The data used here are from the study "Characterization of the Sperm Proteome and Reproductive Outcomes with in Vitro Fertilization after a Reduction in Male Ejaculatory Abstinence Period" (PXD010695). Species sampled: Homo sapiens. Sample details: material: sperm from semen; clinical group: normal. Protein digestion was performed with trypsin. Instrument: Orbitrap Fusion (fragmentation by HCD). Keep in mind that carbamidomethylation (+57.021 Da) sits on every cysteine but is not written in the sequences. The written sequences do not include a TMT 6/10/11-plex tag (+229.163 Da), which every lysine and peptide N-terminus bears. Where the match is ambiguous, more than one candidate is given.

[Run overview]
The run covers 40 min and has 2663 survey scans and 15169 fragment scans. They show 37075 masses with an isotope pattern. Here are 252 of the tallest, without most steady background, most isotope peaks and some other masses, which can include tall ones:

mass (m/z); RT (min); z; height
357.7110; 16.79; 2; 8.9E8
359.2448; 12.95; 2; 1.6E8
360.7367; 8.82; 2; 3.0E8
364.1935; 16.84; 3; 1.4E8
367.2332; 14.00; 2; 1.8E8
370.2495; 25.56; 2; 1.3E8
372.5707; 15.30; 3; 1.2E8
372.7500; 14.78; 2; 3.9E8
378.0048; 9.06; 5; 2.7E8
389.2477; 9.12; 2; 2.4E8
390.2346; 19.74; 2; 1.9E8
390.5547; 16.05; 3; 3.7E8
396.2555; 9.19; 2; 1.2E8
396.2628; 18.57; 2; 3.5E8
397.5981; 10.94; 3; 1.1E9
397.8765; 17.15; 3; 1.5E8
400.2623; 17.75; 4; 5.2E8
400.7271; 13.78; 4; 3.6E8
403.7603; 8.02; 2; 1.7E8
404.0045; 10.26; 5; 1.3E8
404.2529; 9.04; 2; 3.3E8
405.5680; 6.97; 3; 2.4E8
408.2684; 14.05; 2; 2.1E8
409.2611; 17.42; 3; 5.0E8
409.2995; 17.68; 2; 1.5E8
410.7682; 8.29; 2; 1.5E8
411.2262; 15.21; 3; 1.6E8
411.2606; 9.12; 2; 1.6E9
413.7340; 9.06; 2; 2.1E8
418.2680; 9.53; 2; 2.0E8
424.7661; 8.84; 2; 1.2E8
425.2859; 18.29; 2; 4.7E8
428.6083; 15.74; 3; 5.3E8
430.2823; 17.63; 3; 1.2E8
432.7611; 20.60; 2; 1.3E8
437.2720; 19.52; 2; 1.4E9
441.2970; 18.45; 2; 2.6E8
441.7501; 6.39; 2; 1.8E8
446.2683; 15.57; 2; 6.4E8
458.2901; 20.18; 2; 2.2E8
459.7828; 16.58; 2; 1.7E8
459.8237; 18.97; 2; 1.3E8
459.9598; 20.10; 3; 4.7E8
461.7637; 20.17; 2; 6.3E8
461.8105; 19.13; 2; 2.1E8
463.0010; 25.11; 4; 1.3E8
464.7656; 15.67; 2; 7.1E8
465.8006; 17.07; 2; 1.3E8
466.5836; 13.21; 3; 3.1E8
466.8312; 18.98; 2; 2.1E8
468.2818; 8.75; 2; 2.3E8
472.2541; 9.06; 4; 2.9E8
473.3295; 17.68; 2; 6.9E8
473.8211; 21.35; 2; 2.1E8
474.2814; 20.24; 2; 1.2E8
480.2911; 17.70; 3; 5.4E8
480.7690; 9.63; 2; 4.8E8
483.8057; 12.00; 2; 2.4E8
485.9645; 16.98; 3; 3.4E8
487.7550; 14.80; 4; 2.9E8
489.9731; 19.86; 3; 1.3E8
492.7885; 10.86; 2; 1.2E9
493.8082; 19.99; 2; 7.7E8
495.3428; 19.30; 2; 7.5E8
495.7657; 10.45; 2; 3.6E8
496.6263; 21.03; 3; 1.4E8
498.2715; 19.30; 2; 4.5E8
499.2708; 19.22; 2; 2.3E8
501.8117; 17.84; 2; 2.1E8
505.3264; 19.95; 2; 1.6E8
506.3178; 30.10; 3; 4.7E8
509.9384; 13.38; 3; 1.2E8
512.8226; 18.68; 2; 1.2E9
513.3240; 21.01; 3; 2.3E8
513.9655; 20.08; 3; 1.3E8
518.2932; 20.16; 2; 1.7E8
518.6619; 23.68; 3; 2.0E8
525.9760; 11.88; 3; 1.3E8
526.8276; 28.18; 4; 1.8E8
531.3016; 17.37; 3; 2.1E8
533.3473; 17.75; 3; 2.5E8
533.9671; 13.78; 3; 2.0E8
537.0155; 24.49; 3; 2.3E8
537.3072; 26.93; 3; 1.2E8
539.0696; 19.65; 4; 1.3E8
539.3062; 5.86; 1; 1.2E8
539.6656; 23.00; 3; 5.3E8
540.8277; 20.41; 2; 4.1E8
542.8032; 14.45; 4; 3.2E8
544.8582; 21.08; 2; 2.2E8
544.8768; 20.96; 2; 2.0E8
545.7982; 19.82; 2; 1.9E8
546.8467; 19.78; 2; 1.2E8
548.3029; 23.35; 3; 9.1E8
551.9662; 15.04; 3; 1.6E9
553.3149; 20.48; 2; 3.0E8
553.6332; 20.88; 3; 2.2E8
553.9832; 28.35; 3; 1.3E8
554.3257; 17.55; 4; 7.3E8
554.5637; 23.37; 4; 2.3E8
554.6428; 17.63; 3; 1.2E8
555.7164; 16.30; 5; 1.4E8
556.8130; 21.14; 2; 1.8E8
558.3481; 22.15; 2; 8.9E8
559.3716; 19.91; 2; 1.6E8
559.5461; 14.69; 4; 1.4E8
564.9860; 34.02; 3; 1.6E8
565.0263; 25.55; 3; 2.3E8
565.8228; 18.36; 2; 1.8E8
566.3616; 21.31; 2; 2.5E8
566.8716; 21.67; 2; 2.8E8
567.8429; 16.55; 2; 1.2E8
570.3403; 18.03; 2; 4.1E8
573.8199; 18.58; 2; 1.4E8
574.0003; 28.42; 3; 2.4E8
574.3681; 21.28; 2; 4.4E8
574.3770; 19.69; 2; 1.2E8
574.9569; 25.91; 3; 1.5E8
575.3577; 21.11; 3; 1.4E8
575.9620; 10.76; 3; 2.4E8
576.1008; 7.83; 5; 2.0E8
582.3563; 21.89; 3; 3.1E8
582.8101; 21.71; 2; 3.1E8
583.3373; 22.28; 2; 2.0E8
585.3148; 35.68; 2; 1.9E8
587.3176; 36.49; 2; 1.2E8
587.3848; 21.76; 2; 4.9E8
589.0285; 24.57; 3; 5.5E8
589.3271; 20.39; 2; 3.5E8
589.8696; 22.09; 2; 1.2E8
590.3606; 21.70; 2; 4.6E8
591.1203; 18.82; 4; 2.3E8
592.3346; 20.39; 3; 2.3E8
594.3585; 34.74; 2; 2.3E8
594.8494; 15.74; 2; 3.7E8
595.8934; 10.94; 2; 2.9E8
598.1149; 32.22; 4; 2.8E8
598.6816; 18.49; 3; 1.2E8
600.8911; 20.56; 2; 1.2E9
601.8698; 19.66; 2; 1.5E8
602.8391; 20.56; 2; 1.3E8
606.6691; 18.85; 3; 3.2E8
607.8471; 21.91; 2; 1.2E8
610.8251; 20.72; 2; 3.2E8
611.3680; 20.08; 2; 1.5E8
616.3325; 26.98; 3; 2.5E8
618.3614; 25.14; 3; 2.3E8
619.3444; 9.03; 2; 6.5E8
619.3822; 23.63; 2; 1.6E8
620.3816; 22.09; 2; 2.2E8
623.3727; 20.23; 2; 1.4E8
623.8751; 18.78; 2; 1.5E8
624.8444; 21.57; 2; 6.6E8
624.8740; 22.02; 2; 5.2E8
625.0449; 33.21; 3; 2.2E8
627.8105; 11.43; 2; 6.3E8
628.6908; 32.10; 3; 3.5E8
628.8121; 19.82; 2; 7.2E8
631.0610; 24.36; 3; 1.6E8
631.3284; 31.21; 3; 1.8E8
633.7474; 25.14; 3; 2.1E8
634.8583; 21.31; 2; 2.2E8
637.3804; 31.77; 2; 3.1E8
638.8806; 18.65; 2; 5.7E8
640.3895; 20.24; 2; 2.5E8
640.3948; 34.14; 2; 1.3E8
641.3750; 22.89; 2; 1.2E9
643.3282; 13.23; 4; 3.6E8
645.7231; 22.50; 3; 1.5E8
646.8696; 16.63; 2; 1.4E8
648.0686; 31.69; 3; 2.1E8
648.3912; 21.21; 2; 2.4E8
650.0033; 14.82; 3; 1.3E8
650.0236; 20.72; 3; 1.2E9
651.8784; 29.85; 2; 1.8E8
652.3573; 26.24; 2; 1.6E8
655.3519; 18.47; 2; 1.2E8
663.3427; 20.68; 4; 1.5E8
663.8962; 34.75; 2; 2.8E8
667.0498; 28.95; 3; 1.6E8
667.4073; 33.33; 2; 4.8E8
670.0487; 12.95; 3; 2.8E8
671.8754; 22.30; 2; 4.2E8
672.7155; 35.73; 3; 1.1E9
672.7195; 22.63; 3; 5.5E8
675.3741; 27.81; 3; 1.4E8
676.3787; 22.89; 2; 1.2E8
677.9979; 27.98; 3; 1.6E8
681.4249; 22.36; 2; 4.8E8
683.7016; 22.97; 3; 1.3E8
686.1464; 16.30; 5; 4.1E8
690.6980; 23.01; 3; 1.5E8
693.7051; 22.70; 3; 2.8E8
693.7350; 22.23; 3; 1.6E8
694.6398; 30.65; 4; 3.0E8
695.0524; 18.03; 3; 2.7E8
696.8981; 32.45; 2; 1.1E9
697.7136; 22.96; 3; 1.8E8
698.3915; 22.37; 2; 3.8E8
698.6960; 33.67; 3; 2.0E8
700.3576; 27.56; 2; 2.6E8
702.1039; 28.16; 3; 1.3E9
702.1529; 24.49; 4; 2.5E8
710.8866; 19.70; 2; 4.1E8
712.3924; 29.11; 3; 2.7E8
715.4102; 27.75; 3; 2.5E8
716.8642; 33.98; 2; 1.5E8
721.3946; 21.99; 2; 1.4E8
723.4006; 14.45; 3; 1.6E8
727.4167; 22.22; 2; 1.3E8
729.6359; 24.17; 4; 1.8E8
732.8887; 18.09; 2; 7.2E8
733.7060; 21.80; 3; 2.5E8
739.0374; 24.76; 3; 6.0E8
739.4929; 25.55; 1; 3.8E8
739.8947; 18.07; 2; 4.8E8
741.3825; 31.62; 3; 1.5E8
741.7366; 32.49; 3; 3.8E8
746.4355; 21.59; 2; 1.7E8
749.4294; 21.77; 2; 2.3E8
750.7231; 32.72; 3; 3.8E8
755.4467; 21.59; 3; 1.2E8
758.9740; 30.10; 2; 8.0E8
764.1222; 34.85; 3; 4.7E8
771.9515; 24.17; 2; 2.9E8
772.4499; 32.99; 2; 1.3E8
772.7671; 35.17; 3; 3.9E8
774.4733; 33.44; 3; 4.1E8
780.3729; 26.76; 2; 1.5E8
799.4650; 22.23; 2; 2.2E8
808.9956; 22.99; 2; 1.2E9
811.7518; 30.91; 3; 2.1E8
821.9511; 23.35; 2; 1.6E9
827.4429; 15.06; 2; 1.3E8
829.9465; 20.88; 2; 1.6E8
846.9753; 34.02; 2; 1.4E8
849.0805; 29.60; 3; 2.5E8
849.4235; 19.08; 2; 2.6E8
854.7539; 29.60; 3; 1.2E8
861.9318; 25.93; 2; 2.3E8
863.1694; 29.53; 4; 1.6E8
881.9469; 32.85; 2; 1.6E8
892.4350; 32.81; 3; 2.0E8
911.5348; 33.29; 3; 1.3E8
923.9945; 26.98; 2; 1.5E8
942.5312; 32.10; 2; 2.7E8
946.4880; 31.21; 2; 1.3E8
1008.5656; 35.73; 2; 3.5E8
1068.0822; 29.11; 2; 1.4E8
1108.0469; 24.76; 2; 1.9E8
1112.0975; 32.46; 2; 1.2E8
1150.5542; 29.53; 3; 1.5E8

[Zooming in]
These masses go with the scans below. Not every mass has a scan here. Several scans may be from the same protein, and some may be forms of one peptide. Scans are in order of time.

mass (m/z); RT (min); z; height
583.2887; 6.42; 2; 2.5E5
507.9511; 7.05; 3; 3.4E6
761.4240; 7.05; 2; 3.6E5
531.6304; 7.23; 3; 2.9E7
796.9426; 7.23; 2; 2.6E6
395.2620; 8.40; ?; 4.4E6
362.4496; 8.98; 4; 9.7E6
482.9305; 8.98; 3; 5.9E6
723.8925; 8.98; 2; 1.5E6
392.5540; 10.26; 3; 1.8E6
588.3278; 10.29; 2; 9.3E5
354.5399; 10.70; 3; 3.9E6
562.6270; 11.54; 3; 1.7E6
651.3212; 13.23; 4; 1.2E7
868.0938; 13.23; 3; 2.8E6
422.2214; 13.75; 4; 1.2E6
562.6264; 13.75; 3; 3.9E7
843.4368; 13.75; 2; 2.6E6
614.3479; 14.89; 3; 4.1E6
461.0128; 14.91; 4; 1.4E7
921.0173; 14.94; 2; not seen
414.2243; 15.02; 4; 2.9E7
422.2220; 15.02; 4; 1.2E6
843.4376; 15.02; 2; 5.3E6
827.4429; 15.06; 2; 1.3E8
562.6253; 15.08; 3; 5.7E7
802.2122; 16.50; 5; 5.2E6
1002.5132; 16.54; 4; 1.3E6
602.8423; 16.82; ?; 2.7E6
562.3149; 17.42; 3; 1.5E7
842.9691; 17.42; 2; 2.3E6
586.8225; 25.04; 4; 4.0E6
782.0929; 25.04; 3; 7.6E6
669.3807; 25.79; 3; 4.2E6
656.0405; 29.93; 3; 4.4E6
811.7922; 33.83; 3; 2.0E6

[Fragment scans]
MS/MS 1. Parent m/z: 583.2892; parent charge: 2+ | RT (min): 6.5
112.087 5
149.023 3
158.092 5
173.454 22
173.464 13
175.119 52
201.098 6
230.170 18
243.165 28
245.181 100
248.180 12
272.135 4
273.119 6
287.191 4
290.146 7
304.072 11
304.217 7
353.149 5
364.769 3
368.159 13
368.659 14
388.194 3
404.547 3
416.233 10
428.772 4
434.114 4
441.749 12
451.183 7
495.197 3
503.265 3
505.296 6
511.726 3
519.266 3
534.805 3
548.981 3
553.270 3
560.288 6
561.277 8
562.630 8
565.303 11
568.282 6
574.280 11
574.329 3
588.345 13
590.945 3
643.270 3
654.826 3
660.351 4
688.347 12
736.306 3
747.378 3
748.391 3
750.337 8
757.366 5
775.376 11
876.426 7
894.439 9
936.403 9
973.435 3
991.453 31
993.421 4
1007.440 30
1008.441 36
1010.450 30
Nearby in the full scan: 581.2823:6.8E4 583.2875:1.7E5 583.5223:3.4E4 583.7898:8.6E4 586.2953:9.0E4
Matched peaks: 175.119 y1 +R; 290.146 y2 +N(+0.98); 750.337 y7; 287.191 b1 +G; 416.233 b2 +E; 503.265 b3 +S; 560.288 b4 +G; 688.347 b5 +Q; 775.376 b6 +S; 876.426 b7 +T; 991.453 b8 +N(+0.98); 158.092 y1-NH3; 272.135 y2-H2O; 273.119 y2-NH3; 757.366 b6-H2O; 973.435 b8-H2O; 660.351 a5; 747.378 a6; 574.280 precursor-H2O 2+; 112.087 imm. R-NH3; 230.170 tag ion
Suggested sequence: GESGQSTN(+0.98)R
Certainty: 0.99
Protein: Semenogelin-1 (SEMG1, P04279)

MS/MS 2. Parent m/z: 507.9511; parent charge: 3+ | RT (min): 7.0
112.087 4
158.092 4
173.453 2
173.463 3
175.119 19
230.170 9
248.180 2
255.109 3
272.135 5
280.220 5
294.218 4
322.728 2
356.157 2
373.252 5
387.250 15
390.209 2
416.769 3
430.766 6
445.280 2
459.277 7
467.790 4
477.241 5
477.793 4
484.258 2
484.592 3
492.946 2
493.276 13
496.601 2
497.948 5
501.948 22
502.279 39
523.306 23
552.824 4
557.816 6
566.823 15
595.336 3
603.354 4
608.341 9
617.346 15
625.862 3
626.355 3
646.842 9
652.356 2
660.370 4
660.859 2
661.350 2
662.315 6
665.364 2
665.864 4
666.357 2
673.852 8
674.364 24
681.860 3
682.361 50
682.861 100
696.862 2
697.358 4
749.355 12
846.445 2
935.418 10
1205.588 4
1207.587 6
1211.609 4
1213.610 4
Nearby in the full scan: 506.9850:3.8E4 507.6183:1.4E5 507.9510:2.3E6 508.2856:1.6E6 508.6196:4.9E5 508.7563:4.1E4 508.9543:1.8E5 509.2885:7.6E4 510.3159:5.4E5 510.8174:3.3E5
Matched peaks: 175.119 y1 +R; 390.209 y3 +TN; 477.241 y4 +S; 662.315 y6 +GQ; 749.355 y7 +S; 935.418 y9 +GE; 294.218 b1 2+ +K; 322.728 b2 2+ +G; 387.250 b3 2+ +E; 430.766 b4 2+ +S; 459.277 b5 2+ +G; 523.306 b6 2+ +Q; 566.823 b7 2+ +S; 617.346 b8 2+ +T; 674.364 b9 2+ +N; 158.092 y1-NH3; 272.135 y2-NH3; 557.816 b7-H2O 2+; 608.341 b8-H2O 2+; 665.364 b9-H2O 2+; 501.948 precursor-H2O 3+; 502.279 precursor-NH3 3+; 112.087 imm. R-NH3; 230.170 tag ion; 665.864 b9-H2O 2+ iso1
Suggested sequence: KGESGQSTNR
Certainty: 0.99
Protein: Semenogelin-1 (SEMG1, P04279)

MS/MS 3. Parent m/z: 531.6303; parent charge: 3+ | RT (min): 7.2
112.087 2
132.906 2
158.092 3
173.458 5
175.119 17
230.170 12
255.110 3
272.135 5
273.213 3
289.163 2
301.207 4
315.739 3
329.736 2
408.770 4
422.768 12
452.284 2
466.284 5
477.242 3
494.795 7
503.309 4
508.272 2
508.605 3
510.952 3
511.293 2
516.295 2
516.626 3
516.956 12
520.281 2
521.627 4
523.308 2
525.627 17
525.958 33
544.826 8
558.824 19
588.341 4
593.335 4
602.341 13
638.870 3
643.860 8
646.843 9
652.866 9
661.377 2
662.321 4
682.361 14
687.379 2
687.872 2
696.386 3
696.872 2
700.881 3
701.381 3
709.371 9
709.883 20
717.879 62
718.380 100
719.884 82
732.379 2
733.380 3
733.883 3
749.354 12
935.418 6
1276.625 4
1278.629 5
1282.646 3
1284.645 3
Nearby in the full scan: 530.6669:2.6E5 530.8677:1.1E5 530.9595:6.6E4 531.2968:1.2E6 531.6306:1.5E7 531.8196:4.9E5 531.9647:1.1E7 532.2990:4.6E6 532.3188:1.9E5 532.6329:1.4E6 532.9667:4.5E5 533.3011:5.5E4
Relative to scan 2, the neutral mass is about 71.04 Da heavier. Shared peaks include scan 2's y1, y4, y6, y7 and y9. Moved by the same mass, divided by the ion's charge: that scan's b1 2+ to 329.736 (b2 2+ here), b3 2+ to 422.768 (b4 2+ here), b4 2+ to 466.284 (b5 2+ here), b5 2+ to 494.795 (b6 2+ here), b6 2+ to 558.824 (b7 2+ here).
Matched peaks: 175.119 y1 +R; 289.163 y2 +N; 477.242 y4 +ST; 662.321 y6 +GQ; 749.354 y7 +S; 935.418 y9 +GE; 646.843 y10 2+ +K; 301.207 b1 +A; 329.736 b2 2+ +K; 422.768 b4 2+ +GE; 466.284 b5 2+ +S; 494.795 b6 2+ +G; 558.824 b7 2+ +Q; 602.341 b8 2+ +S; 652.866 b9 2+ +T; 709.883 b10 2+ +N; 158.092 y1-NH3; 272.135 y2-NH3; 593.335 b8-H2O 2+; 643.860 b9-H2O 2+; 700.881 b10-H2O 2+; 273.213 a1; 525.627 precursor-H2O 3+; 525.958 precursor-NH3 3+; 112.087 imm. R-NH3; 230.170 tag ion; 701.381 b10-H2O 2+ iso1
Suggested sequence: AKGESGQSTNR
Certainty: 0.99
Protein: Semenogelin-1 (SEMG1, P04279)

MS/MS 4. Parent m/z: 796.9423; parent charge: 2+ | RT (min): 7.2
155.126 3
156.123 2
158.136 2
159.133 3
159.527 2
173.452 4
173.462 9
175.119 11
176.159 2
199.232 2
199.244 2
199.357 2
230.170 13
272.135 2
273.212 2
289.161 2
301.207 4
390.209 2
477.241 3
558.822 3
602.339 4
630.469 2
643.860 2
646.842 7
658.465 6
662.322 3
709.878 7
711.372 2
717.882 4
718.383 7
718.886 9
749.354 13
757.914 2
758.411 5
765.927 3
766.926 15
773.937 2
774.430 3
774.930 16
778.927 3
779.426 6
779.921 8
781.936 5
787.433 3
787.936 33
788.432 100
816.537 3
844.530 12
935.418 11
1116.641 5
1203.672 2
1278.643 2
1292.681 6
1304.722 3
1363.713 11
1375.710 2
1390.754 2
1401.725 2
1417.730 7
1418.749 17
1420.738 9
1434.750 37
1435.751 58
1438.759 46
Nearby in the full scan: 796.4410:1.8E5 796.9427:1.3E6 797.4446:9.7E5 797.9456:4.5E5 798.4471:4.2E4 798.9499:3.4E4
The same neutral mass as scan 3, in a different charge state and at about the same time. Recurring here: scan 3's b8 2+, y1, y2, y4, y6, y7, y9 and y10 2+.
Matched peaks: 175.119 y1 +R; 289.161 y2 +N; 390.209 y3 +T; 477.241 y4 +S; 662.322 y6 +GQ; 749.354 y7 +S; 935.418 y9 +GE; 1292.681 y10 +K; 646.842 y10 2+; 301.207 b1 +A; 658.465 b2 +K; 844.530 b4 +GE; 1116.641 b7 +SGQ; 558.822 b7 2+; 1203.672 b8 +S; 602.339 b8 2+; 1304.722 b9 +T; 272.135 y2-NH3; 643.860 b9-H2O 2+; 273.212 a1; 630.469 a2; 816.537 a4; 787.936 precursor-H2O 2+; 788.432 precursor-NH3 2+; 230.170 tag ion
Suggested sequence: AKGESGQSTNR
Certainty: 0.99
Protein: Semenogelin-1 (SEMG1, P04279)

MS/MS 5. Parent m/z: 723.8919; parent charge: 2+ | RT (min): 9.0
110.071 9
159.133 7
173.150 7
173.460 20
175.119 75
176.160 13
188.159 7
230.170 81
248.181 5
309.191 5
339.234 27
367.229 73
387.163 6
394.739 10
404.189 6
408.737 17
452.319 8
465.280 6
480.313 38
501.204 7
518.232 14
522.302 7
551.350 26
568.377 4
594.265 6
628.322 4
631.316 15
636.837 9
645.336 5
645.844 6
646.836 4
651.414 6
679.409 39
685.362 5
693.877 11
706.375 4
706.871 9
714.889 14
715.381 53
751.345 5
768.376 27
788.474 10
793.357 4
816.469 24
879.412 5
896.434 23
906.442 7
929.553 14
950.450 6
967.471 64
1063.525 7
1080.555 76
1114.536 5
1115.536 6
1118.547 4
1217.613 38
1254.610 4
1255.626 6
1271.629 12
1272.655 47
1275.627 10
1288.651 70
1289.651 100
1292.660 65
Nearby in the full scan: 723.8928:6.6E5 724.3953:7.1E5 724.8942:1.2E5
Matched peaks: 175.119 y1 +R; 404.189 y3 +ND; 518.232 y4 +N; 631.316 y5 +L; 768.376 y6 +H; 896.434 y7 +Q; 967.471 y8 +A; 1080.555 y9 +L; 367.229 b1 +H; 480.313 b2 +L; 551.350 b3 +A; 679.409 b4 +Q; 816.469 b5 +H; 408.737 b5 2+; 929.553 b6 +L; 465.280 b6 2+; 522.302 b7 2+ +N; 1272.655 b9 +ND; 636.837 b9 2+; 387.163 y3-NH3; 501.204 y4-NH3; 751.345 y6-NH3; 879.412 y7-NH3; 950.450 y8-NH3; 1063.525 y9-NH3; 628.322 b9-NH3 2+; 339.234 a1; 452.319 a2; 651.414 a4; 788.474 a5; 714.889 precursor-H2O 2+; 715.381 precursor-NH3 2+; 110.071 imm. H; 230.170 tag ion
Suggested sequence: HLAQHLNNDR
Certainty: 0.99
Protein: Semenogelin-1 (SEMG1, P04279)

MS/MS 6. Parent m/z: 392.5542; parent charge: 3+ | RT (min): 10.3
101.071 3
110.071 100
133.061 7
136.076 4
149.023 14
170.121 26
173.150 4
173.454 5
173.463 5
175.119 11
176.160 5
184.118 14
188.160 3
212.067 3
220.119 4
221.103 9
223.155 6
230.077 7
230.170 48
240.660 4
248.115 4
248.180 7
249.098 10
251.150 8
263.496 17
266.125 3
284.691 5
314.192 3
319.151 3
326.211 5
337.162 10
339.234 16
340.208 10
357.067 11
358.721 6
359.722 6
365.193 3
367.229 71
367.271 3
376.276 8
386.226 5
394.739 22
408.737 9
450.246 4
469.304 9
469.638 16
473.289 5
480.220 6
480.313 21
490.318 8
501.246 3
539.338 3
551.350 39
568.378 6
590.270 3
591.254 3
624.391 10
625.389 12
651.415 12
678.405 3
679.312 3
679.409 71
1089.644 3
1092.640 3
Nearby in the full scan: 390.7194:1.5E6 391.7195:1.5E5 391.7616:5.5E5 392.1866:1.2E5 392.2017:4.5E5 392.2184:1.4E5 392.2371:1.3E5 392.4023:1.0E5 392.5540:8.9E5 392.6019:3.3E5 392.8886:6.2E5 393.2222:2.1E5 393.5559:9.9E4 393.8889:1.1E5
Relative to scan 5, the neutral mass is about 271.13 Da lighter. The peaks in common include scan 5's b1, b2, b3, b4 and b5 2+. Moved by the same mass: that scan's y3 to 133.061 (y1 here).
Matched peaks: 133.061 y1 +N; 367.229 b1 +H; 184.118 b1 2+; 480.313 b2 +L; 240.660 b2 2+; 551.350 b3 +A; 679.409 b4 +Q; 340.208 b4 2+; 408.737 b5 2+ +H; 230.077 y2-NH3; 480.220 y4-NH3; 679.312 y6-NH3; 339.234 a1; 651.415 a4; 223.155 int HL-CO; 251.150 int HL; 266.125 int QH; 337.162 int AQH; 365.193 int HLN; 450.246 int LAQH; 101.071 imm. Q; 110.071 imm. H; 230.170 tag ion
Suggested sequence: HLAQHLNN
Certainty: 0.95
Protein: Semenogelin-1 (SEMG1, P04279)

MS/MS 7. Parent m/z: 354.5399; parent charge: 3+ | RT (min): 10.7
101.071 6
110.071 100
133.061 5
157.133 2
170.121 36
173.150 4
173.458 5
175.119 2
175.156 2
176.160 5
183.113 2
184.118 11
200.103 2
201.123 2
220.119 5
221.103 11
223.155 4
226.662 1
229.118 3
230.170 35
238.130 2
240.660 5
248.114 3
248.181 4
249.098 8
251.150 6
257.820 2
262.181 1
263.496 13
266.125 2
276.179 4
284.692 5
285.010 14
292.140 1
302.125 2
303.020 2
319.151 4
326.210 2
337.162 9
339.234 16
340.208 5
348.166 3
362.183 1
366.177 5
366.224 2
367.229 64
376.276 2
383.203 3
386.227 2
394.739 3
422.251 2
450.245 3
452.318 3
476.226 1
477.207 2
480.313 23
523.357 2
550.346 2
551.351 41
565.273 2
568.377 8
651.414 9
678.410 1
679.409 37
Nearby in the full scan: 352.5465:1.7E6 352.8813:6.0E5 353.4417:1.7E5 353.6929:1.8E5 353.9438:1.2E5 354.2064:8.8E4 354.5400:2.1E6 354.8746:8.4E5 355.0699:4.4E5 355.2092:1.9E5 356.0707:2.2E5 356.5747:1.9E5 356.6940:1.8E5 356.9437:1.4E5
Compared with scan 6, the neutral mass is about 114.04 Da lighter. Recurring here: that scan's b1, b1 2+, b2, b2 2+, b3, b4, b4 2+ and y1.
Matched peaks: 133.061 y1 +N; 383.203 y3 +HL; 367.229 b1 +H; 184.118 b1 2+; 480.313 b2 +L; 240.660 b2 2+; 551.351 b3 +A; 276.179 b3 2+; 679.409 b4 +Q; 340.208 b4 2+; 229.118 y2-NH3; 366.177 y3-NH3; 565.273 y5-NH3; 339.234 a1; 452.318 a2; 523.357 a3; 651.414 a4; 200.103 int AQ; 223.155 int HL-CO; 238.130 int QH-CO; 251.150 int HL; 266.125 int QH; 337.162 int AQH; 450.245 int LAQH; 101.071 imm. Q; 110.071 imm. H; 230.170 tag ion
Suggested sequence: HLAQHLN
Certainty: 0.70
Protein: Semenogelin-1 (SEMG1, P04279), if the peptide is right

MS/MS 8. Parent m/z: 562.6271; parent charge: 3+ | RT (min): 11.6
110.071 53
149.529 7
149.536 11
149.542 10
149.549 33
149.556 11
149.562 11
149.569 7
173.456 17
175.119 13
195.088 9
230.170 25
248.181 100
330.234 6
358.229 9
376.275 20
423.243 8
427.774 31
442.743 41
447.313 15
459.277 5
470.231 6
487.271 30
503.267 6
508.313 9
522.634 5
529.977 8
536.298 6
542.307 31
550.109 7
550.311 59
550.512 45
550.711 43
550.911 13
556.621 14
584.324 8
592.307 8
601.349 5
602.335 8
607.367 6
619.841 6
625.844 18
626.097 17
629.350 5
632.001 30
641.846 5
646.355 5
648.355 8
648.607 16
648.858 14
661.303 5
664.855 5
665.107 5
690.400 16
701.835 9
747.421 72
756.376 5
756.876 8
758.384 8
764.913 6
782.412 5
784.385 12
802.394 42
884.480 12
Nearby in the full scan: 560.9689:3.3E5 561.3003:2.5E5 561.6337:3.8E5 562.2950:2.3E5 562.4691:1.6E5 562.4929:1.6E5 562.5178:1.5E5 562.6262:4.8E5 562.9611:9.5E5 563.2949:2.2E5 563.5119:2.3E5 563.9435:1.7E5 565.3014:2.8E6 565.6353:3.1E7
Matched peaks: 376.275 y1 +K; 447.313 y2 +A; 690.400 y4 +EN; 747.421 y5 +G; 884.480 y6 +H; 442.743 y6 2+; 358.229 b1 +Q; 487.271 b2 +E; 584.324 b3 +P; 802.394 b4 +W(+31.99); 470.231 b5 2+ +H; 784.385 b4-H2O; 330.234 a1; 459.277 a2; 556.621 precursor-H2O 3+; 110.071 imm. H; 230.170 tag ion
Suggested sequence: QEPW(+31.99)HGENAK
Certainty: 0.90
Protein: Semenogelin-1 (SEMG1, P04279)

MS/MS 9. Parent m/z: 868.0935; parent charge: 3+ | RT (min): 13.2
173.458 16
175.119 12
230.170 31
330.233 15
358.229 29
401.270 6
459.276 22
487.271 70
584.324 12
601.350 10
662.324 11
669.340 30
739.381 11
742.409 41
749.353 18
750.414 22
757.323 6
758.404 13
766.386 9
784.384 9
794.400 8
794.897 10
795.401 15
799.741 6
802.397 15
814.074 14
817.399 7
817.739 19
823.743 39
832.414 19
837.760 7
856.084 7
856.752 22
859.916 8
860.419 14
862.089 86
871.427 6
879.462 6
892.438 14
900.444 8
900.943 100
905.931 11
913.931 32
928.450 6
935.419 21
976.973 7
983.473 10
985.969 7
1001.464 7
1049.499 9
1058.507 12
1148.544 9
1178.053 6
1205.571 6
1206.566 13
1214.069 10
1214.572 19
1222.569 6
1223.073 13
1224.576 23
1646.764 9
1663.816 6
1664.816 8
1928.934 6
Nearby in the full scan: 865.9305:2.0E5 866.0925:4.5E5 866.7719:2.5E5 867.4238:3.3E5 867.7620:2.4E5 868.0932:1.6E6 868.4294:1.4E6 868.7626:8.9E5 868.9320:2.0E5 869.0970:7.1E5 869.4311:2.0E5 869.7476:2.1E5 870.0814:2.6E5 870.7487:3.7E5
Against scan 8, this peptide measures about 916.40 Da heavier. Shared peaks include scan 8's b1, b2, b3 and b4. Moved by the same mass, divided by the ion's charge: scan 8's y5 to 1663.816 (y14 here), y6 2+ to 900.943 (y15 2+ here).
Matched peaks: 175.119 y1 +R; 662.324 y6; 749.353 y7 +S; 935.419 y9 +GE; 739.381 y12 2+ +NAK; 1663.816 y14 +GE; 832.414 y14 2+; 900.943 y15 2+ +H; 1058.507 y17 2+ +PW(+31.99); 358.229 b1 +Q; 487.271 b2 +E; 584.324 b3 +P; 802.397 b4 +W(+31.99); 1214.572 b18 2+; 794.897 y13-H2O 2+; 892.438 y15-NH3 2+; 1001.464 y16-NH3 2+; 1049.499 y17-H2O 2+; 784.384 b4-H2O; 1148.544 b17-H2O 2+; 1205.571 b18-H2O 2+; 330.233 a1; 459.276 a2; 862.089 precursor-H2O 3+; 230.170 tag ion; 795.401 y13-H2O 2+ iso1; 1664.816 y14 iso1
Suggested sequence: QEPW(+31.99)HGENAKGESGQSTNR
Certainty: 0.90
Protein: Semenogelin-1 (SEMG1, P04279)

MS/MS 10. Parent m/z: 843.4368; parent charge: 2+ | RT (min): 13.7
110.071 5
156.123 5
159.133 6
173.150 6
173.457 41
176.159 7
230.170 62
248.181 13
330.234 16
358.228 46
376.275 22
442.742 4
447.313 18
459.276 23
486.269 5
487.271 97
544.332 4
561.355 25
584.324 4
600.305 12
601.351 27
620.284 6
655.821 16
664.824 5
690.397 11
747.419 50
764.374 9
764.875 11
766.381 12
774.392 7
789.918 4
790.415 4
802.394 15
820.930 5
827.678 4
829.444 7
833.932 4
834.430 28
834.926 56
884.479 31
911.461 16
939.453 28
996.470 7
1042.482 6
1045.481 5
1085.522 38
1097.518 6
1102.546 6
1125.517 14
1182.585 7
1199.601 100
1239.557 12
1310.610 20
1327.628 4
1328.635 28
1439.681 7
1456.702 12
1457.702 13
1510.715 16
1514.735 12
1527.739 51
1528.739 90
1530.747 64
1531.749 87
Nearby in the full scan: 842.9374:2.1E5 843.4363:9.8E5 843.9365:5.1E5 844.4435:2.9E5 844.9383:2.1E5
Same neutral mass as scan 8, at another charge, but 2 min later. Recurring here: scan 8's b3, b4, y1, y2, y4, y5, y6 and y6 2+.
Matched peaks: 376.275 y1 +K; 447.313 y2 +A; 561.355 y3 +N; 690.397 y4 +E; 747.419 y5 +G; 884.479 y6 +H; 442.742 y6 2+; 1102.546 y7 +W(+31.99); 1199.601 y8 +P; 600.305 y8 2+; 1328.635 y9 +E; 664.824 y9 2+; 358.228 b1 +Q; 487.271 b2 +E; 584.324 b3 +P; 802.394 b4 +W(+31.99); 939.453 b5 +H; 996.470 b6 +G; 1125.517 b7 +E; 1239.557 b8 +N; 620.284 b8 2+; 544.332 y3-NH3; 1085.522 y7-NH3; 655.821 y9-H2O 2+; 330.234 a1; 459.276 a2; 911.461 a5; 1097.518 a7; 834.430 precursor-H2O 2+; 834.926 precursor-NH3 2+; 110.071 imm. H; 230.170 tag ion
Suggested sequence: QEPW(+31.99)HGENAK
Certainty: 0.90
Protein: Semenogelin-1 (SEMG1, P04279)

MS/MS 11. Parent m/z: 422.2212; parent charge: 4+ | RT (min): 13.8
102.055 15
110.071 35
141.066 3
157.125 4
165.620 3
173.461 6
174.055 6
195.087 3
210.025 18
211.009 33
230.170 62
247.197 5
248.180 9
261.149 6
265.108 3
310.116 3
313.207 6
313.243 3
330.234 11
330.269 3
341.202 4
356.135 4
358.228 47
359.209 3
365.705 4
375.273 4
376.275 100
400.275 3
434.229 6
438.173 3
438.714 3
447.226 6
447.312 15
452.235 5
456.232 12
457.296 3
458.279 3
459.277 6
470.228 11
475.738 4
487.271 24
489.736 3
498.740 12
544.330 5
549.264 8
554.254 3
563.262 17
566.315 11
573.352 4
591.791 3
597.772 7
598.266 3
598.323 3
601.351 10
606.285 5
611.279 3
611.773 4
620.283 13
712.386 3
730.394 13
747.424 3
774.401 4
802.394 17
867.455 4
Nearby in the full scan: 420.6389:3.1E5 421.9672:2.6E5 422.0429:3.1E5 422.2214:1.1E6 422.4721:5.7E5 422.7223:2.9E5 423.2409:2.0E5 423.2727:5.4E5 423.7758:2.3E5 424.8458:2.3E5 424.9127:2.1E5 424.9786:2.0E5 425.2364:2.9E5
The same neutral mass as scan 10, at another charge and at about the same time. Recurring here: that scan's b1, b2, b4, b8 2+, y1, y2 and y5.
Matched peaks: 376.275 y1 +K; 447.312 y2 +A; 747.424 y5 +GEN; 358.228 b1 +Q; 487.271 b2 +E; 802.394 b4 +PW(+31.99); 470.228 b5 2+ +H; 498.740 b6 2+ +G; 563.262 b7 2+ +E; 620.283 b8 2+ +N; 544.330 y3-NH3; 730.394 y5-NH3; 867.455 y6-NH3; 434.229 y6-NH3 2+; 591.791 y8-NH3 2+; 566.315 b3-H2O; 489.736 b6-H2O 2+; 554.254 b7-H2O 2+; 611.279 b8-H2O 2+; 611.773 b8-NH3 2+; 330.234 a1; 459.277 a2; 774.401 a4; 195.087 int HG; 356.135 int W(+31.99)H; 438.173 int HGEN; 102.055 imm. E; 110.071 imm. H; 230.170 tag ion
Suggested sequence: QEPW(+31.99)HGENAK
Certainty: 0.90
Protein: Semenogelin-1 (SEMG1, P04279)

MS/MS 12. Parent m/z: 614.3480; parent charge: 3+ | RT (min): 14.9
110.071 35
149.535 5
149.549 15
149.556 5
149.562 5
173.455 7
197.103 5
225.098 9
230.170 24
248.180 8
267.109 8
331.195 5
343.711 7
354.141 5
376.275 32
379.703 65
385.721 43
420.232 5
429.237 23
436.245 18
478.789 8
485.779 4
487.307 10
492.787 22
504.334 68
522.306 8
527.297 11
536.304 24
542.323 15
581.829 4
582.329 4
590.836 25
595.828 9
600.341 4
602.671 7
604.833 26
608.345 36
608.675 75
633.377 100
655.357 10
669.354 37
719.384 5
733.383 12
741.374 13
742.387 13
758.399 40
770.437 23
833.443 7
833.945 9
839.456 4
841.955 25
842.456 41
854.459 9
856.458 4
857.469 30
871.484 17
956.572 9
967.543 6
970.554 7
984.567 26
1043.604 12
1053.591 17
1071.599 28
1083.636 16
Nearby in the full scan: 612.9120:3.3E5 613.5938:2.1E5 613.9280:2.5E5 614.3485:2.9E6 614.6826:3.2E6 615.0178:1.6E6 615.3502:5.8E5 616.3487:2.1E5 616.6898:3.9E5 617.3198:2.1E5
Matched peaks: 376.275 y1 +K; 504.334 y2 +Q; 633.377 y3 +E; 770.437 y4 +H; 385.721 y4 2+; 857.469 y5 +S; 429.237 y5 2+; 970.554 y6 +L; 485.779 y6 2+; 1083.636 y7 +L; 542.323 y7 2+; 758.399 b4; 379.703 b4 2+; 871.484 b5 +L; 436.245 b5 2+; 984.567 b6 +L; 492.787 b6 2+; 1071.599 b7 +S; 536.304 b7 2+; 604.833 b8 2+ +H; 669.354 b9 2+ +E; 733.383 b10 2+ +Q; 487.307 y2-NH3; 839.456 y5-H2O; 420.232 y5-H2O 2+; 590.836 y8-H2O 2+; 655.357 y9-NH3 2+; 719.384 y10-H2O 2+; 741.374 b4-NH3; 854.459 b5-NH3; 967.543 b6-NH3; 1053.591 b7-H2O; 527.297 b7-H2O 2+; 595.828 b8-H2O 2+; 956.572 a6; 1043.604 a7; 608.345 precursor-H2O 3+; 608.675 precursor-NH3 3+; 197.103 int SH-CO; 225.098 int SH; 267.109 int HE; 354.141 int SHE; 110.071 imm. H; 230.170 tag ion
Suggested sequence: REQDLLSHEQK
Certainty: 0.99
Protein: Semenogelin-1 (SEMG1, P04279)

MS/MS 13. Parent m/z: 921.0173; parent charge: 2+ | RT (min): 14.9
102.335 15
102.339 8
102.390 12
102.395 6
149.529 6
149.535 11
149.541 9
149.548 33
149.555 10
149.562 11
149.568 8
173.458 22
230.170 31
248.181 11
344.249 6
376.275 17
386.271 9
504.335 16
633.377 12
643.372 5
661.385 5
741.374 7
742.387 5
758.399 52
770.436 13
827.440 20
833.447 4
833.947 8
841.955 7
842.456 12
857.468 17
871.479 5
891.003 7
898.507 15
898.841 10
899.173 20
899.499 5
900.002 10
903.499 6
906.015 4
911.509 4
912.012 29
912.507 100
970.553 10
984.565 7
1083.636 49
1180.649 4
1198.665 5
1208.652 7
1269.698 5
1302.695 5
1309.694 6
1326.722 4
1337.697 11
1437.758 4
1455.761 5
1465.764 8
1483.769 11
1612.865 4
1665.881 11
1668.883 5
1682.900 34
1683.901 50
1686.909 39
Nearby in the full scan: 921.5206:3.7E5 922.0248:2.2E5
Same neutral mass as scan 12, at another charge and at about the same time. Shared peaks include scan 12's b6, y1, y2, y3, y4, y5, y6 and y7.
Matched peaks: 376.275 y1 +K; 504.335 y2 +Q; 633.377 y3 +E; 770.436 y4 +H; 857.468 y5 +S; 970.553 y6 +L; 1083.636 y7 +L; 1198.665 y8 +D; 1326.722 y9 +Q; 1455.761 y10 +E; 386.271 b1 +R; 643.372 b3 +EQ; 758.399 b4 +D; 871.479 b5 +L; 984.565 b6 +L; 1208.652 b8 +SH; 1337.697 b9 +E; 1465.764 b10 +Q; 1180.649 y8-H2O; 1309.694 y9-NH3; 1437.758 y10-H2O; 741.374 b4-NH3; 912.012 precursor-H2O 2+; 912.507 precursor-NH3 2+; 230.170 tag ion
Suggested sequence: REQDLLSHEQK
Certainty: 0.99
Protein: Semenogelin-1 (SEMG1, P04279)

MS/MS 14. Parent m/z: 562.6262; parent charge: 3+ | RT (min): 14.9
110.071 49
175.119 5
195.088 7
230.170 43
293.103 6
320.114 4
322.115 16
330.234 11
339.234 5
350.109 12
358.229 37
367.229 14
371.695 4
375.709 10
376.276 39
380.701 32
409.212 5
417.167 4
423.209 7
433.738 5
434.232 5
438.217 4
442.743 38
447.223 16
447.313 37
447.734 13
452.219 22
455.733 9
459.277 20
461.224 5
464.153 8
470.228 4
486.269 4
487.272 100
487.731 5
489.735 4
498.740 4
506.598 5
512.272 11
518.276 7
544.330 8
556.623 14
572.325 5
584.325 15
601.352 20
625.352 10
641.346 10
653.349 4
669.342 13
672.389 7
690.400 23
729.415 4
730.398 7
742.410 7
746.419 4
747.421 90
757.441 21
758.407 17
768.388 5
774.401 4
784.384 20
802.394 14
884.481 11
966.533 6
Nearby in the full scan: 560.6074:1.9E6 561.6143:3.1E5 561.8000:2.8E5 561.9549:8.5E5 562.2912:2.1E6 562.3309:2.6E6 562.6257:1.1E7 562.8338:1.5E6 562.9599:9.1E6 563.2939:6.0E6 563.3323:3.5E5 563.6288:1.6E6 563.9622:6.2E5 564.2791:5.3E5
The same neutral mass as scan 11, at another charge. Shared peaks include that scan's b1, b2, b4, b5 2+, b6 2+, y1, y2 and y5.
Matched peaks: 376.276 y1 +K; 447.313 y2 +A; 690.400 y4 +EN; 747.421 y5 +G; 884.481 y6 +H; 442.743 y6 2+; 358.229 b1 +Q; 487.272 b2 +E; 584.325 b3 +P; 802.394 b4 +W(+31.99); 470.228 b5 2+ +H; 498.740 b6 2+ +G; 544.330 y3-NH3; 672.389 y4-H2O; 729.415 y5-H2O; 730.398 y5-NH3; 433.738 y6-H2O 2+; 434.232 y6-NH3 2+; 784.384 b4-H2O; 461.224 b5-H2O 2+; 489.735 b6-H2O 2+; 330.234 a1; 459.277 a2; 774.401 a4; 556.623 precursor-H2O 3+; 195.088 int HG; 110.071 imm. H; 230.170 tag ion
Suggested sequence: QEPW(+31.99)HGENAK
Certainty: 0.90
Protein: Semenogelin-1 (SEMG1, P04279)

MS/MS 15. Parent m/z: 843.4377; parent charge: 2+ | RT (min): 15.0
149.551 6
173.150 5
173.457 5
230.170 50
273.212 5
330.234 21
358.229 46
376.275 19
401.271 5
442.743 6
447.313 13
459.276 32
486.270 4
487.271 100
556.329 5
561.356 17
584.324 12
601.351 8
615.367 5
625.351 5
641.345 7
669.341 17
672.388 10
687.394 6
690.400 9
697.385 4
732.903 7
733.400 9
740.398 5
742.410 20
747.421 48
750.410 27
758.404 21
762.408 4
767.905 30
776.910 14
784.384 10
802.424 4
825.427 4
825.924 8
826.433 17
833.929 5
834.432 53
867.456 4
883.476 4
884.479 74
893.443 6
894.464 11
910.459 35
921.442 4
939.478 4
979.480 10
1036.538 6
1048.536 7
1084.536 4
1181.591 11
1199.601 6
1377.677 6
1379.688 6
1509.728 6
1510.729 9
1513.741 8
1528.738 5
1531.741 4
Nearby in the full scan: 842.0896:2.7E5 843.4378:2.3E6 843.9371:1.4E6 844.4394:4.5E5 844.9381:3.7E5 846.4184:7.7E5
The same neutral mass as scan 8, in a different charge state, but 3 min later. The peaks in common include scan 8's b2, b3, y1, y2, y4, y5, y6 and y6 2+.
Matched peaks: 376.275 y1 +K; 447.313 y2 +A; 561.356 y3 +N; 690.400 y4 +E; 747.421 y5 +G; 884.479 y6 +H; 442.743 y6 2+; 1199.601 y8 +PW(+31.99); 358.229 b1 +Q; 487.271 b2 +E; 584.324 b3 +P; 672.388 y4-H2O; 867.456 y6-NH3; 1084.536 y7-H2O; 1181.591 y8-H2O; 784.384 b4-H2O; 921.442 b5-H2O; 330.234 a1; 459.276 a2; 556.329 a3; 834.432 precursor-H2O 2+; 230.170 tag ion
Suggested sequence: QEPW(+31.99)HGENAK
Certainty: 0.90
Protein: Semenogelin-1 (SEMG1, P04279)

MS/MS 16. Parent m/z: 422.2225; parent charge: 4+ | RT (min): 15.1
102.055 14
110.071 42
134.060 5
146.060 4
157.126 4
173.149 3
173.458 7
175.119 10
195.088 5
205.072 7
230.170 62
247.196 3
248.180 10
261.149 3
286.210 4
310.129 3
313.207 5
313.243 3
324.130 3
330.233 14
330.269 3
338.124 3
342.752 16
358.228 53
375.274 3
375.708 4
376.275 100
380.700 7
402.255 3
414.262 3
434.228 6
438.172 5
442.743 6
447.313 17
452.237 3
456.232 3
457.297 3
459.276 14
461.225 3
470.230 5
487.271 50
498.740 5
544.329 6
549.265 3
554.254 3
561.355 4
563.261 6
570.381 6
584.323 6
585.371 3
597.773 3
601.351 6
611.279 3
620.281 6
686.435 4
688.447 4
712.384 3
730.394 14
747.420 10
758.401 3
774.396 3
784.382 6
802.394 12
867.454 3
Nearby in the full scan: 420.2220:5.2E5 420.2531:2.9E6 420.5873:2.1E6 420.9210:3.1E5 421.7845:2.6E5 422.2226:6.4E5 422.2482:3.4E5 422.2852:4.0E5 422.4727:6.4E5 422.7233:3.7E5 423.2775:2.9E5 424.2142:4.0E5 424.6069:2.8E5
The same neutral mass as scan 15, at another charge and at about the same time. Shared peaks include scan 15's b1, b2, b3, y1, y2, y3, y5 and y6 2+.
Matched peaks: 376.275 y1 +K; 447.313 y2 +A; 561.355 y3 +N; 747.420 y5 +GE; 442.743 y6 2+ +H; 358.228 b1 +Q; 487.271 b2 +E; 584.323 b3 +P; 802.394 b4 +W(+31.99); 470.230 b5 2+ +H; 498.740 b6 2+ +G; 563.261 b7 2+ +E; 620.281 b8 2+ +N; 544.329 y3-NH3; 730.394 y5-NH3; 867.454 y6-NH3; 434.228 y6-NH3 2+; 784.382 b4-H2O; 461.225 b5-H2O 2+; 554.254 b7-H2O 2+; 611.279 b8-H2O 2+; 330.233 a1; 459.276 a2; 774.396 a4; 195.088 int HG; 324.130 int HGE; 438.172 int HGEN; 102.055 imm. E; 110.071 imm. H; 230.170 tag ion
Suggested sequence: QEPW(+31.99)HGENAK
Certainty: 0.90
Protein: Semenogelin-1 (SEMG1, P04279)

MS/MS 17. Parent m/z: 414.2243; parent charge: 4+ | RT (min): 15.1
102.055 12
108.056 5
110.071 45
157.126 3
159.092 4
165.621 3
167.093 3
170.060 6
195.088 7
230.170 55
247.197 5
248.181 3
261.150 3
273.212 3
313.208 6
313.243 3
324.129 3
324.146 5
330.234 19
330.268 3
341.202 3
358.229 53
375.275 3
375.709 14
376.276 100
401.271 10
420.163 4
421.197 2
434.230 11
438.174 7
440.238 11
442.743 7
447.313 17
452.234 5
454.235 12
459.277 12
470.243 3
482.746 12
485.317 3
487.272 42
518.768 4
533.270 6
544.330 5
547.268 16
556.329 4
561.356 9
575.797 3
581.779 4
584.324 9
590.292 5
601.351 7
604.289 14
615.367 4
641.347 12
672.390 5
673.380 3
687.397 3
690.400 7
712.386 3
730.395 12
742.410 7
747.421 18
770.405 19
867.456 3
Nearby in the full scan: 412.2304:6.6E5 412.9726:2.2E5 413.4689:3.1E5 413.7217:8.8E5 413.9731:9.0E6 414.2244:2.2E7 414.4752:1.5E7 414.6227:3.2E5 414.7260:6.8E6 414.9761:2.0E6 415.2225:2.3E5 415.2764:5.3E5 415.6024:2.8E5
Against scan 11, the neutral mass is about 31.99 Da lighter. Recurring here: that scan's b1, b2, y1, y2 and y5. Moved by the same mass, divided by the ion's charge: that scan's b4 to 770.405, b5 2+ to 454.235, b6 2+ to 482.746, b7 2+ to 547.268, b8 2+ to 604.289.
Matched peaks: 376.276 y1 +K; 447.313 y2 +A; 561.356 y3 +N; 690.400 y4 +E; 747.421 y5 +G; 442.743 y6 2+ +H; 358.229 b1 +Q; 487.272 b2 +E; 584.324 b3 +P; 770.405 b4 +W; 454.235 b5 2+ +H; 482.746 b6 2+ +G; 547.268 b7 2+ +E; 604.289 b8 2+ +N; 544.330 y3-NH3; 672.390 y4-H2O; 730.395 y5-NH3; 867.456 y6-NH3; 434.230 y6-NH3 2+; 575.797 y8-NH3 2+; 470.243 b2-NH3; 330.234 a1; 459.277 a2; 556.329 a3; 742.410 a4; 167.093 int HG-CO; 195.088 int HG; 324.129 int HGE; 324.146 int WH; 421.197 int PWH; 438.174 int HGEN; 102.055 imm. E; 110.071 imm. H; 159.092 imm. W; 230.170 tag ion
Suggested sequence: QEPWHGENAK
Certainty: 0.99
Protein: Semenogelin-1 (SEMG1, P04279)

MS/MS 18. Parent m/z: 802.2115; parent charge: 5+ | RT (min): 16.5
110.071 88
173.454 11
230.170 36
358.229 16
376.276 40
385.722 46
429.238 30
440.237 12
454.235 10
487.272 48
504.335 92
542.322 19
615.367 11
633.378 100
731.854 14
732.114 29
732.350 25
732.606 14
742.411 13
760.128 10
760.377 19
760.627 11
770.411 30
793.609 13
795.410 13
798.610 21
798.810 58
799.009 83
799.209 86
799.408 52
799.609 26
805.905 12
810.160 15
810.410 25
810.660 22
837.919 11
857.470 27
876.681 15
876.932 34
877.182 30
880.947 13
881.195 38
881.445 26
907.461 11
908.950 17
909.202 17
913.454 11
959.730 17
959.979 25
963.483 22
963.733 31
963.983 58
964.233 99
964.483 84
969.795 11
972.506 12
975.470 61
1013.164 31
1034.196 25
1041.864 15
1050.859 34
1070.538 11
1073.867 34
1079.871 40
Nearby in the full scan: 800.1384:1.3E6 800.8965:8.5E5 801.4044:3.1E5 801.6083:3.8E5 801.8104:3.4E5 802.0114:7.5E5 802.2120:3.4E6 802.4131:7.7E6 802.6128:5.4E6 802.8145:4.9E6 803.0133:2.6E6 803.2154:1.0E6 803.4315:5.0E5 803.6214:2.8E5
Compared with scan 12, the neutral mass is about 2166.00 Da heavier. The peaks in common include that scan's y1, y2, y3, y4 2+, y5, y5 2+ and y7 2+.
Matched peaks: 376.276 y1 +K; 504.335 y2 +Q; 633.378 y3 +E; 385.722 y4 2+ +H; 857.470 y5 +S; 429.238 y5 2+; 542.322 y7 2+ +LL; 1034.196 y24 3+; 358.229 b1 +Q; 487.272 b2 +E; 770.411 b4 +PW; 907.461 b5 +H; 454.235 b5 2+; 964.483 b6 +G; 975.470 b22 3+; 1013.164 b23 3+ +L; 1050.859 b24 3+ +L; 1079.871 b25 3+ +S; 615.367 y3-H2O; 742.411 a4; 798.610 precursor-H2O 5+; 798.810 precursor-NH3 5+; 110.071 imm. H; 230.170 tag ion; 799.009 precursor-NH3 5+ iso1; 799.209 precursor-NH3 5+ iso2; 799.408 precursor-NH3 5+ iso3
Suggested sequence: QEPWHGENAKGESGQSTNREQDLLSHEQK
Certainty: 0.90
Protein: Semenogelin-1 (SEMG1, P04279)

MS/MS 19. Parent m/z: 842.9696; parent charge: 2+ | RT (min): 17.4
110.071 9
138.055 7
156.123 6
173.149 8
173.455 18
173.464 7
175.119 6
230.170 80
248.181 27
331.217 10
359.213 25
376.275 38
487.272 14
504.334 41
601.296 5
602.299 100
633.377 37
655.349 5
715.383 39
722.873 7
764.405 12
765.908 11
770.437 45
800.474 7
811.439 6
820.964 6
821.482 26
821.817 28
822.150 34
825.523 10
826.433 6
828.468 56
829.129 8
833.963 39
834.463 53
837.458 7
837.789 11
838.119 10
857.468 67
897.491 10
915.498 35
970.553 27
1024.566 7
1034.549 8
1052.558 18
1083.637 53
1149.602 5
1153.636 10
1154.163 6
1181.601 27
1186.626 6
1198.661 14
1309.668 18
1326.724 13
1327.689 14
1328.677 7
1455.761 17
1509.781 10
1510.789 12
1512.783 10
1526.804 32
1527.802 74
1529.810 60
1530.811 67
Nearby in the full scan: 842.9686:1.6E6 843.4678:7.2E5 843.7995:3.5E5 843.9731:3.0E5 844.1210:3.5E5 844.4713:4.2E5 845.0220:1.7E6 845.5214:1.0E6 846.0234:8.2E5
Against scan 13, the neutral mass is about 156.10 Da lighter. The peaks in common include scan 13's y2, y3, y4, y5, y6, y7, y8 and y9. Moved by the same mass: that scan's b3 to 487.272 (b2 here), b4 to 602.299 (b3 here), b5 to 715.383 (b4 here), b6 to 828.468 (b5 here), b8 to 1052.558 (b7 here).
Matched peaks: 376.275 y1 +K; 504.334 y2 +Q; 633.377 y3 +E; 770.437 y4 +H; 857.468 y5 +S; 970.553 y6 +L; 1083.637 y7 +L; 1198.661 y8 +D; 1326.724 y9 +Q; 359.213 b1 +E; 487.272 b2 +Q; 602.299 b3 +D; 715.383 b4 +L; 828.468 b5 +L; 915.498 b6 +S; 1052.558 b7 +H; 1181.601 b8 +E; 1309.668 b9 +Q; 655.349 y9-NH3 2+; 811.439 b5-NH3; 897.491 b6-H2O; 1034.549 b7-H2O; 331.217 a1; 800.474 a5; 1024.566 a7; 833.963 precursor-H2O 2+; 110.071 imm. H; 230.170 tag ion; 834.463 precursor-H2O 2+ iso1
Suggested sequence: EQDLLSHEQK
Certainty: 0.99
Protein: Semenogelin-1 (SEMG1, P04279)

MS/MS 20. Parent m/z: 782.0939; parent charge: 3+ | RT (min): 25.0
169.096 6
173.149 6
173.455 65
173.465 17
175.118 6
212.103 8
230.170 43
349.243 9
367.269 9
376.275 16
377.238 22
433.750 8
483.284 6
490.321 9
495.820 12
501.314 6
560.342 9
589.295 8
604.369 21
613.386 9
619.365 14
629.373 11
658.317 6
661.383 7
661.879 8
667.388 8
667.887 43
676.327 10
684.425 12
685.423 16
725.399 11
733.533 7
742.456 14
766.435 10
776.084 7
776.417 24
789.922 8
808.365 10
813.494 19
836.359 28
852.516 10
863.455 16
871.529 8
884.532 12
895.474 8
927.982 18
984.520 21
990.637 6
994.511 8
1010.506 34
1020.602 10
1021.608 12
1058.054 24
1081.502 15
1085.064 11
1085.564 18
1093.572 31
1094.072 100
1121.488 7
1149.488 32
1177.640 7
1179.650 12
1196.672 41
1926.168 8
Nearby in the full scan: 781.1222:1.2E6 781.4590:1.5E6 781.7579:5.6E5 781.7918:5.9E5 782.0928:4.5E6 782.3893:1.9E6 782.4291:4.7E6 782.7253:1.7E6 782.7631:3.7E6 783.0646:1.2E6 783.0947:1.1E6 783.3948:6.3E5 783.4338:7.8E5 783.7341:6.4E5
Matched peaks: 376.275 y1 +K; 733.533 y2 +K; 367.269 y2 2+; 990.637 y4 +QE; 495.820 y4 2+; 560.342 y5 2+ +E; 667.887 y7 2+ +SQ; 725.399 y8 2+ +D; 789.922 y9 2+ +E; 863.455 y10 2+ +F; 927.982 y11 2+ +E; 984.520 y12 2+ +I; 377.238 b1 +F; 490.321 b2 +I; 619.365 b3 +E; 766.435 b4 +F; 895.474 b5 +E; 1010.506 b6 +D; 349.243 a1; 776.084 precursor-H2O 3+; 776.417 precursor-NH3 3+; 230.170 tag ion
Suggested sequence: FIEFEDSQEQEKK
Certainty: 0.99
Protein: C-Jun-amino-terminal kinase-interacting protein 4 (SPAG9, O60271)
Likely interfering peptide: ACQSCPSEPNTAALQAALAR, charge 3, m/z 782.39; its peaks: 175.118 y1; 501.314 y5; 589.295 b3; 629.373 y6; 676.327 b4; 742.456 y7; 813.494 y8; 836.359 b5; 884.532 y9; 1149.488 b8; 1196.672 y12

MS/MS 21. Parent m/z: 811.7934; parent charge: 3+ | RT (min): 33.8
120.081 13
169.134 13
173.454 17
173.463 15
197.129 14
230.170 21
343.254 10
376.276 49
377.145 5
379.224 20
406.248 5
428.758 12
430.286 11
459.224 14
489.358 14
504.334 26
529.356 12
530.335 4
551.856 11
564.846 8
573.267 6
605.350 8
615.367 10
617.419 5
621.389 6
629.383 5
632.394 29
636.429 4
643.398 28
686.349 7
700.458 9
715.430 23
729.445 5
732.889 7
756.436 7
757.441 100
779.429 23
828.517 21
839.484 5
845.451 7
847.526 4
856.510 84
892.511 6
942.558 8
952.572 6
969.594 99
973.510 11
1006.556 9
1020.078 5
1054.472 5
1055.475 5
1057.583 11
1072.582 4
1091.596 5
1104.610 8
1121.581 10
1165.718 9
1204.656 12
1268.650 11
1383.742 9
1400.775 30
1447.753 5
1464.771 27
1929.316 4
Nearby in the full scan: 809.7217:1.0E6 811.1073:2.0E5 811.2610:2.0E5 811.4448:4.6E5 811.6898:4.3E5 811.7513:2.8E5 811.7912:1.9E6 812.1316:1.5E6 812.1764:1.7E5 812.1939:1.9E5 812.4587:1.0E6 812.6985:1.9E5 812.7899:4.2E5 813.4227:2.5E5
Matched peaks: 376.276 y1 +K; 504.334 y2 +Q; 632.394 y3 +Q; 779.429 y4 +M(+15.99); 892.511 y5 +L; 1006.556 y6 +N; 1121.581 y7 +D; 1268.650 y8 +F; 1464.771 y10 +PV; 732.889 y10 2+; 343.254 b1 +I; 430.286 b2 +S; 529.356 b3 +V; 643.398 b4 +N; 757.441 b5 +N; 856.510 b6 +V; 969.594 b7 +L; 1165.718 b9 +PV; 615.367 y3-NH3; 715.430 y4-CH4SO; 942.558 y6-CH4SO; 1057.583 y7-CH4SO; 1204.656 y8-CH4SO; 1400.775 y10-CH4SO; 1447.753 y10-NH3; 839.484 b6-NH3; 952.572 b7-NH3; 729.445 a5; 828.517 a6; 169.134 int PV-CO; 197.129 int PV; 377.145 int FDN; 459.224 int PVFD; 573.267 int PVFDN; 686.349 int PVFDNL; 120.081 imm. F; 230.170 tag ion
Suggested sequence: ISVNNVLPVFDNLM(+15.99)QQK
Certainty: 0.99
Protein: Cathepsin D (CTSD, P07339)
Likely interfering peptide: GQLTTDQVFPYPSVLNEEQTQFLK, charge 4, m/z 810.94; its peaks: 489.358 y2; 629.383 b4; 636.429 y3; 845.451 b6; 973.510 b7; 1072.582 b8

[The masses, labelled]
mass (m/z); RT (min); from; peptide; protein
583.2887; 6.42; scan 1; GESGQSTN(+0.98)R; SEMG1
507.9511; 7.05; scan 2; KGESGQSTNR; SEMG1
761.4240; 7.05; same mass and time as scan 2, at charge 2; KGESGQSTNR; SEMG1
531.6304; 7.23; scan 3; AKGESGQSTNR; SEMG1
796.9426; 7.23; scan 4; AKGESGQSTNR; SEMG1
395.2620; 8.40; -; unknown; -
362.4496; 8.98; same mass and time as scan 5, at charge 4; HLAQHLNNDR; SEMG1
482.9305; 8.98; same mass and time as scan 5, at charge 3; HLAQHLNNDR; SEMG1
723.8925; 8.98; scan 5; HLAQHLNNDR; SEMG1
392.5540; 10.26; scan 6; HLAQHLNN; SEMG1
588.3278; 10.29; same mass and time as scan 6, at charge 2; HLAQHLNN; SEMG1
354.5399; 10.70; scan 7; HLAQHLN (uncertain); SEMG1, if the peptide is right
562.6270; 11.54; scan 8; QEPW(+31.99)HGENAK; SEMG1
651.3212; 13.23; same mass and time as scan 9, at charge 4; QEPW(+31.99)HGENAKGESGQSTNR; SEMG1
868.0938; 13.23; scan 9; QEPW(+31.99)HGENAKGESGQSTNR; SEMG1
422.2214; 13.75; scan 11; QEPW(+31.99)HGENAK; SEMG1
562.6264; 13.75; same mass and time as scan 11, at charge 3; QEPW(+31.99)HGENAK; SEMG1
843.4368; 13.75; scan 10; QEPW(+31.99)HGENAK; SEMG1
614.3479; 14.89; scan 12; REQDLLSHEQK; SEMG1
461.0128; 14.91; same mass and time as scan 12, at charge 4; REQDLLSHEQK; SEMG1
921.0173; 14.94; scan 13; REQDLLSHEQK; SEMG1
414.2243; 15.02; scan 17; QEPWHGENAK; SEMG1
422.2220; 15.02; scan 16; QEPW(+31.99)HGENAK; SEMG1
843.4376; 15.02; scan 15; QEPW(+31.99)HGENAK; SEMG1
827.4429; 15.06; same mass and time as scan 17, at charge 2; QEPWHGENAK; SEMG1
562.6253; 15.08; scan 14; QEPW(+31.99)HGENAK; SEMG1
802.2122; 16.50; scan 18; QEPWHGENAKGESGQSTNREQDLLSHEQK; SEMG1
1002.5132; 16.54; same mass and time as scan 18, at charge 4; QEPWHGENAKGESGQSTNREQDLLSHEQK; SEMG1
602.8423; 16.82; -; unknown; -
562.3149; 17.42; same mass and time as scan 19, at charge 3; EQDLLSHEQK; SEMG1
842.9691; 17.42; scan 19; EQDLLSHEQK; SEMG1
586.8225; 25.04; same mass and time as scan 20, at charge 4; FIEFEDSQEQEKK; SPAG9
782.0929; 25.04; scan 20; FIEFEDSQEQEKK; SPAG9
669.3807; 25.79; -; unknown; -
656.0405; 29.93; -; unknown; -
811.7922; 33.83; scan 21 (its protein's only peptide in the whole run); ISVNNVLPVFDNLM(+15.99)QQK; CTSD (rests on one peptide)

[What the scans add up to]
- Scans 1, 2, 3, 4, 5, 6, 8, 9, 10, 11, 12, 13, 14, 15, 16, 17, 18 and 19: 10 peptides of Semenogelin-1 (SEMG1, P04279). These scans cover residues 395-423 and 448-457 of its 462 residues. Scan 7 may belong here too.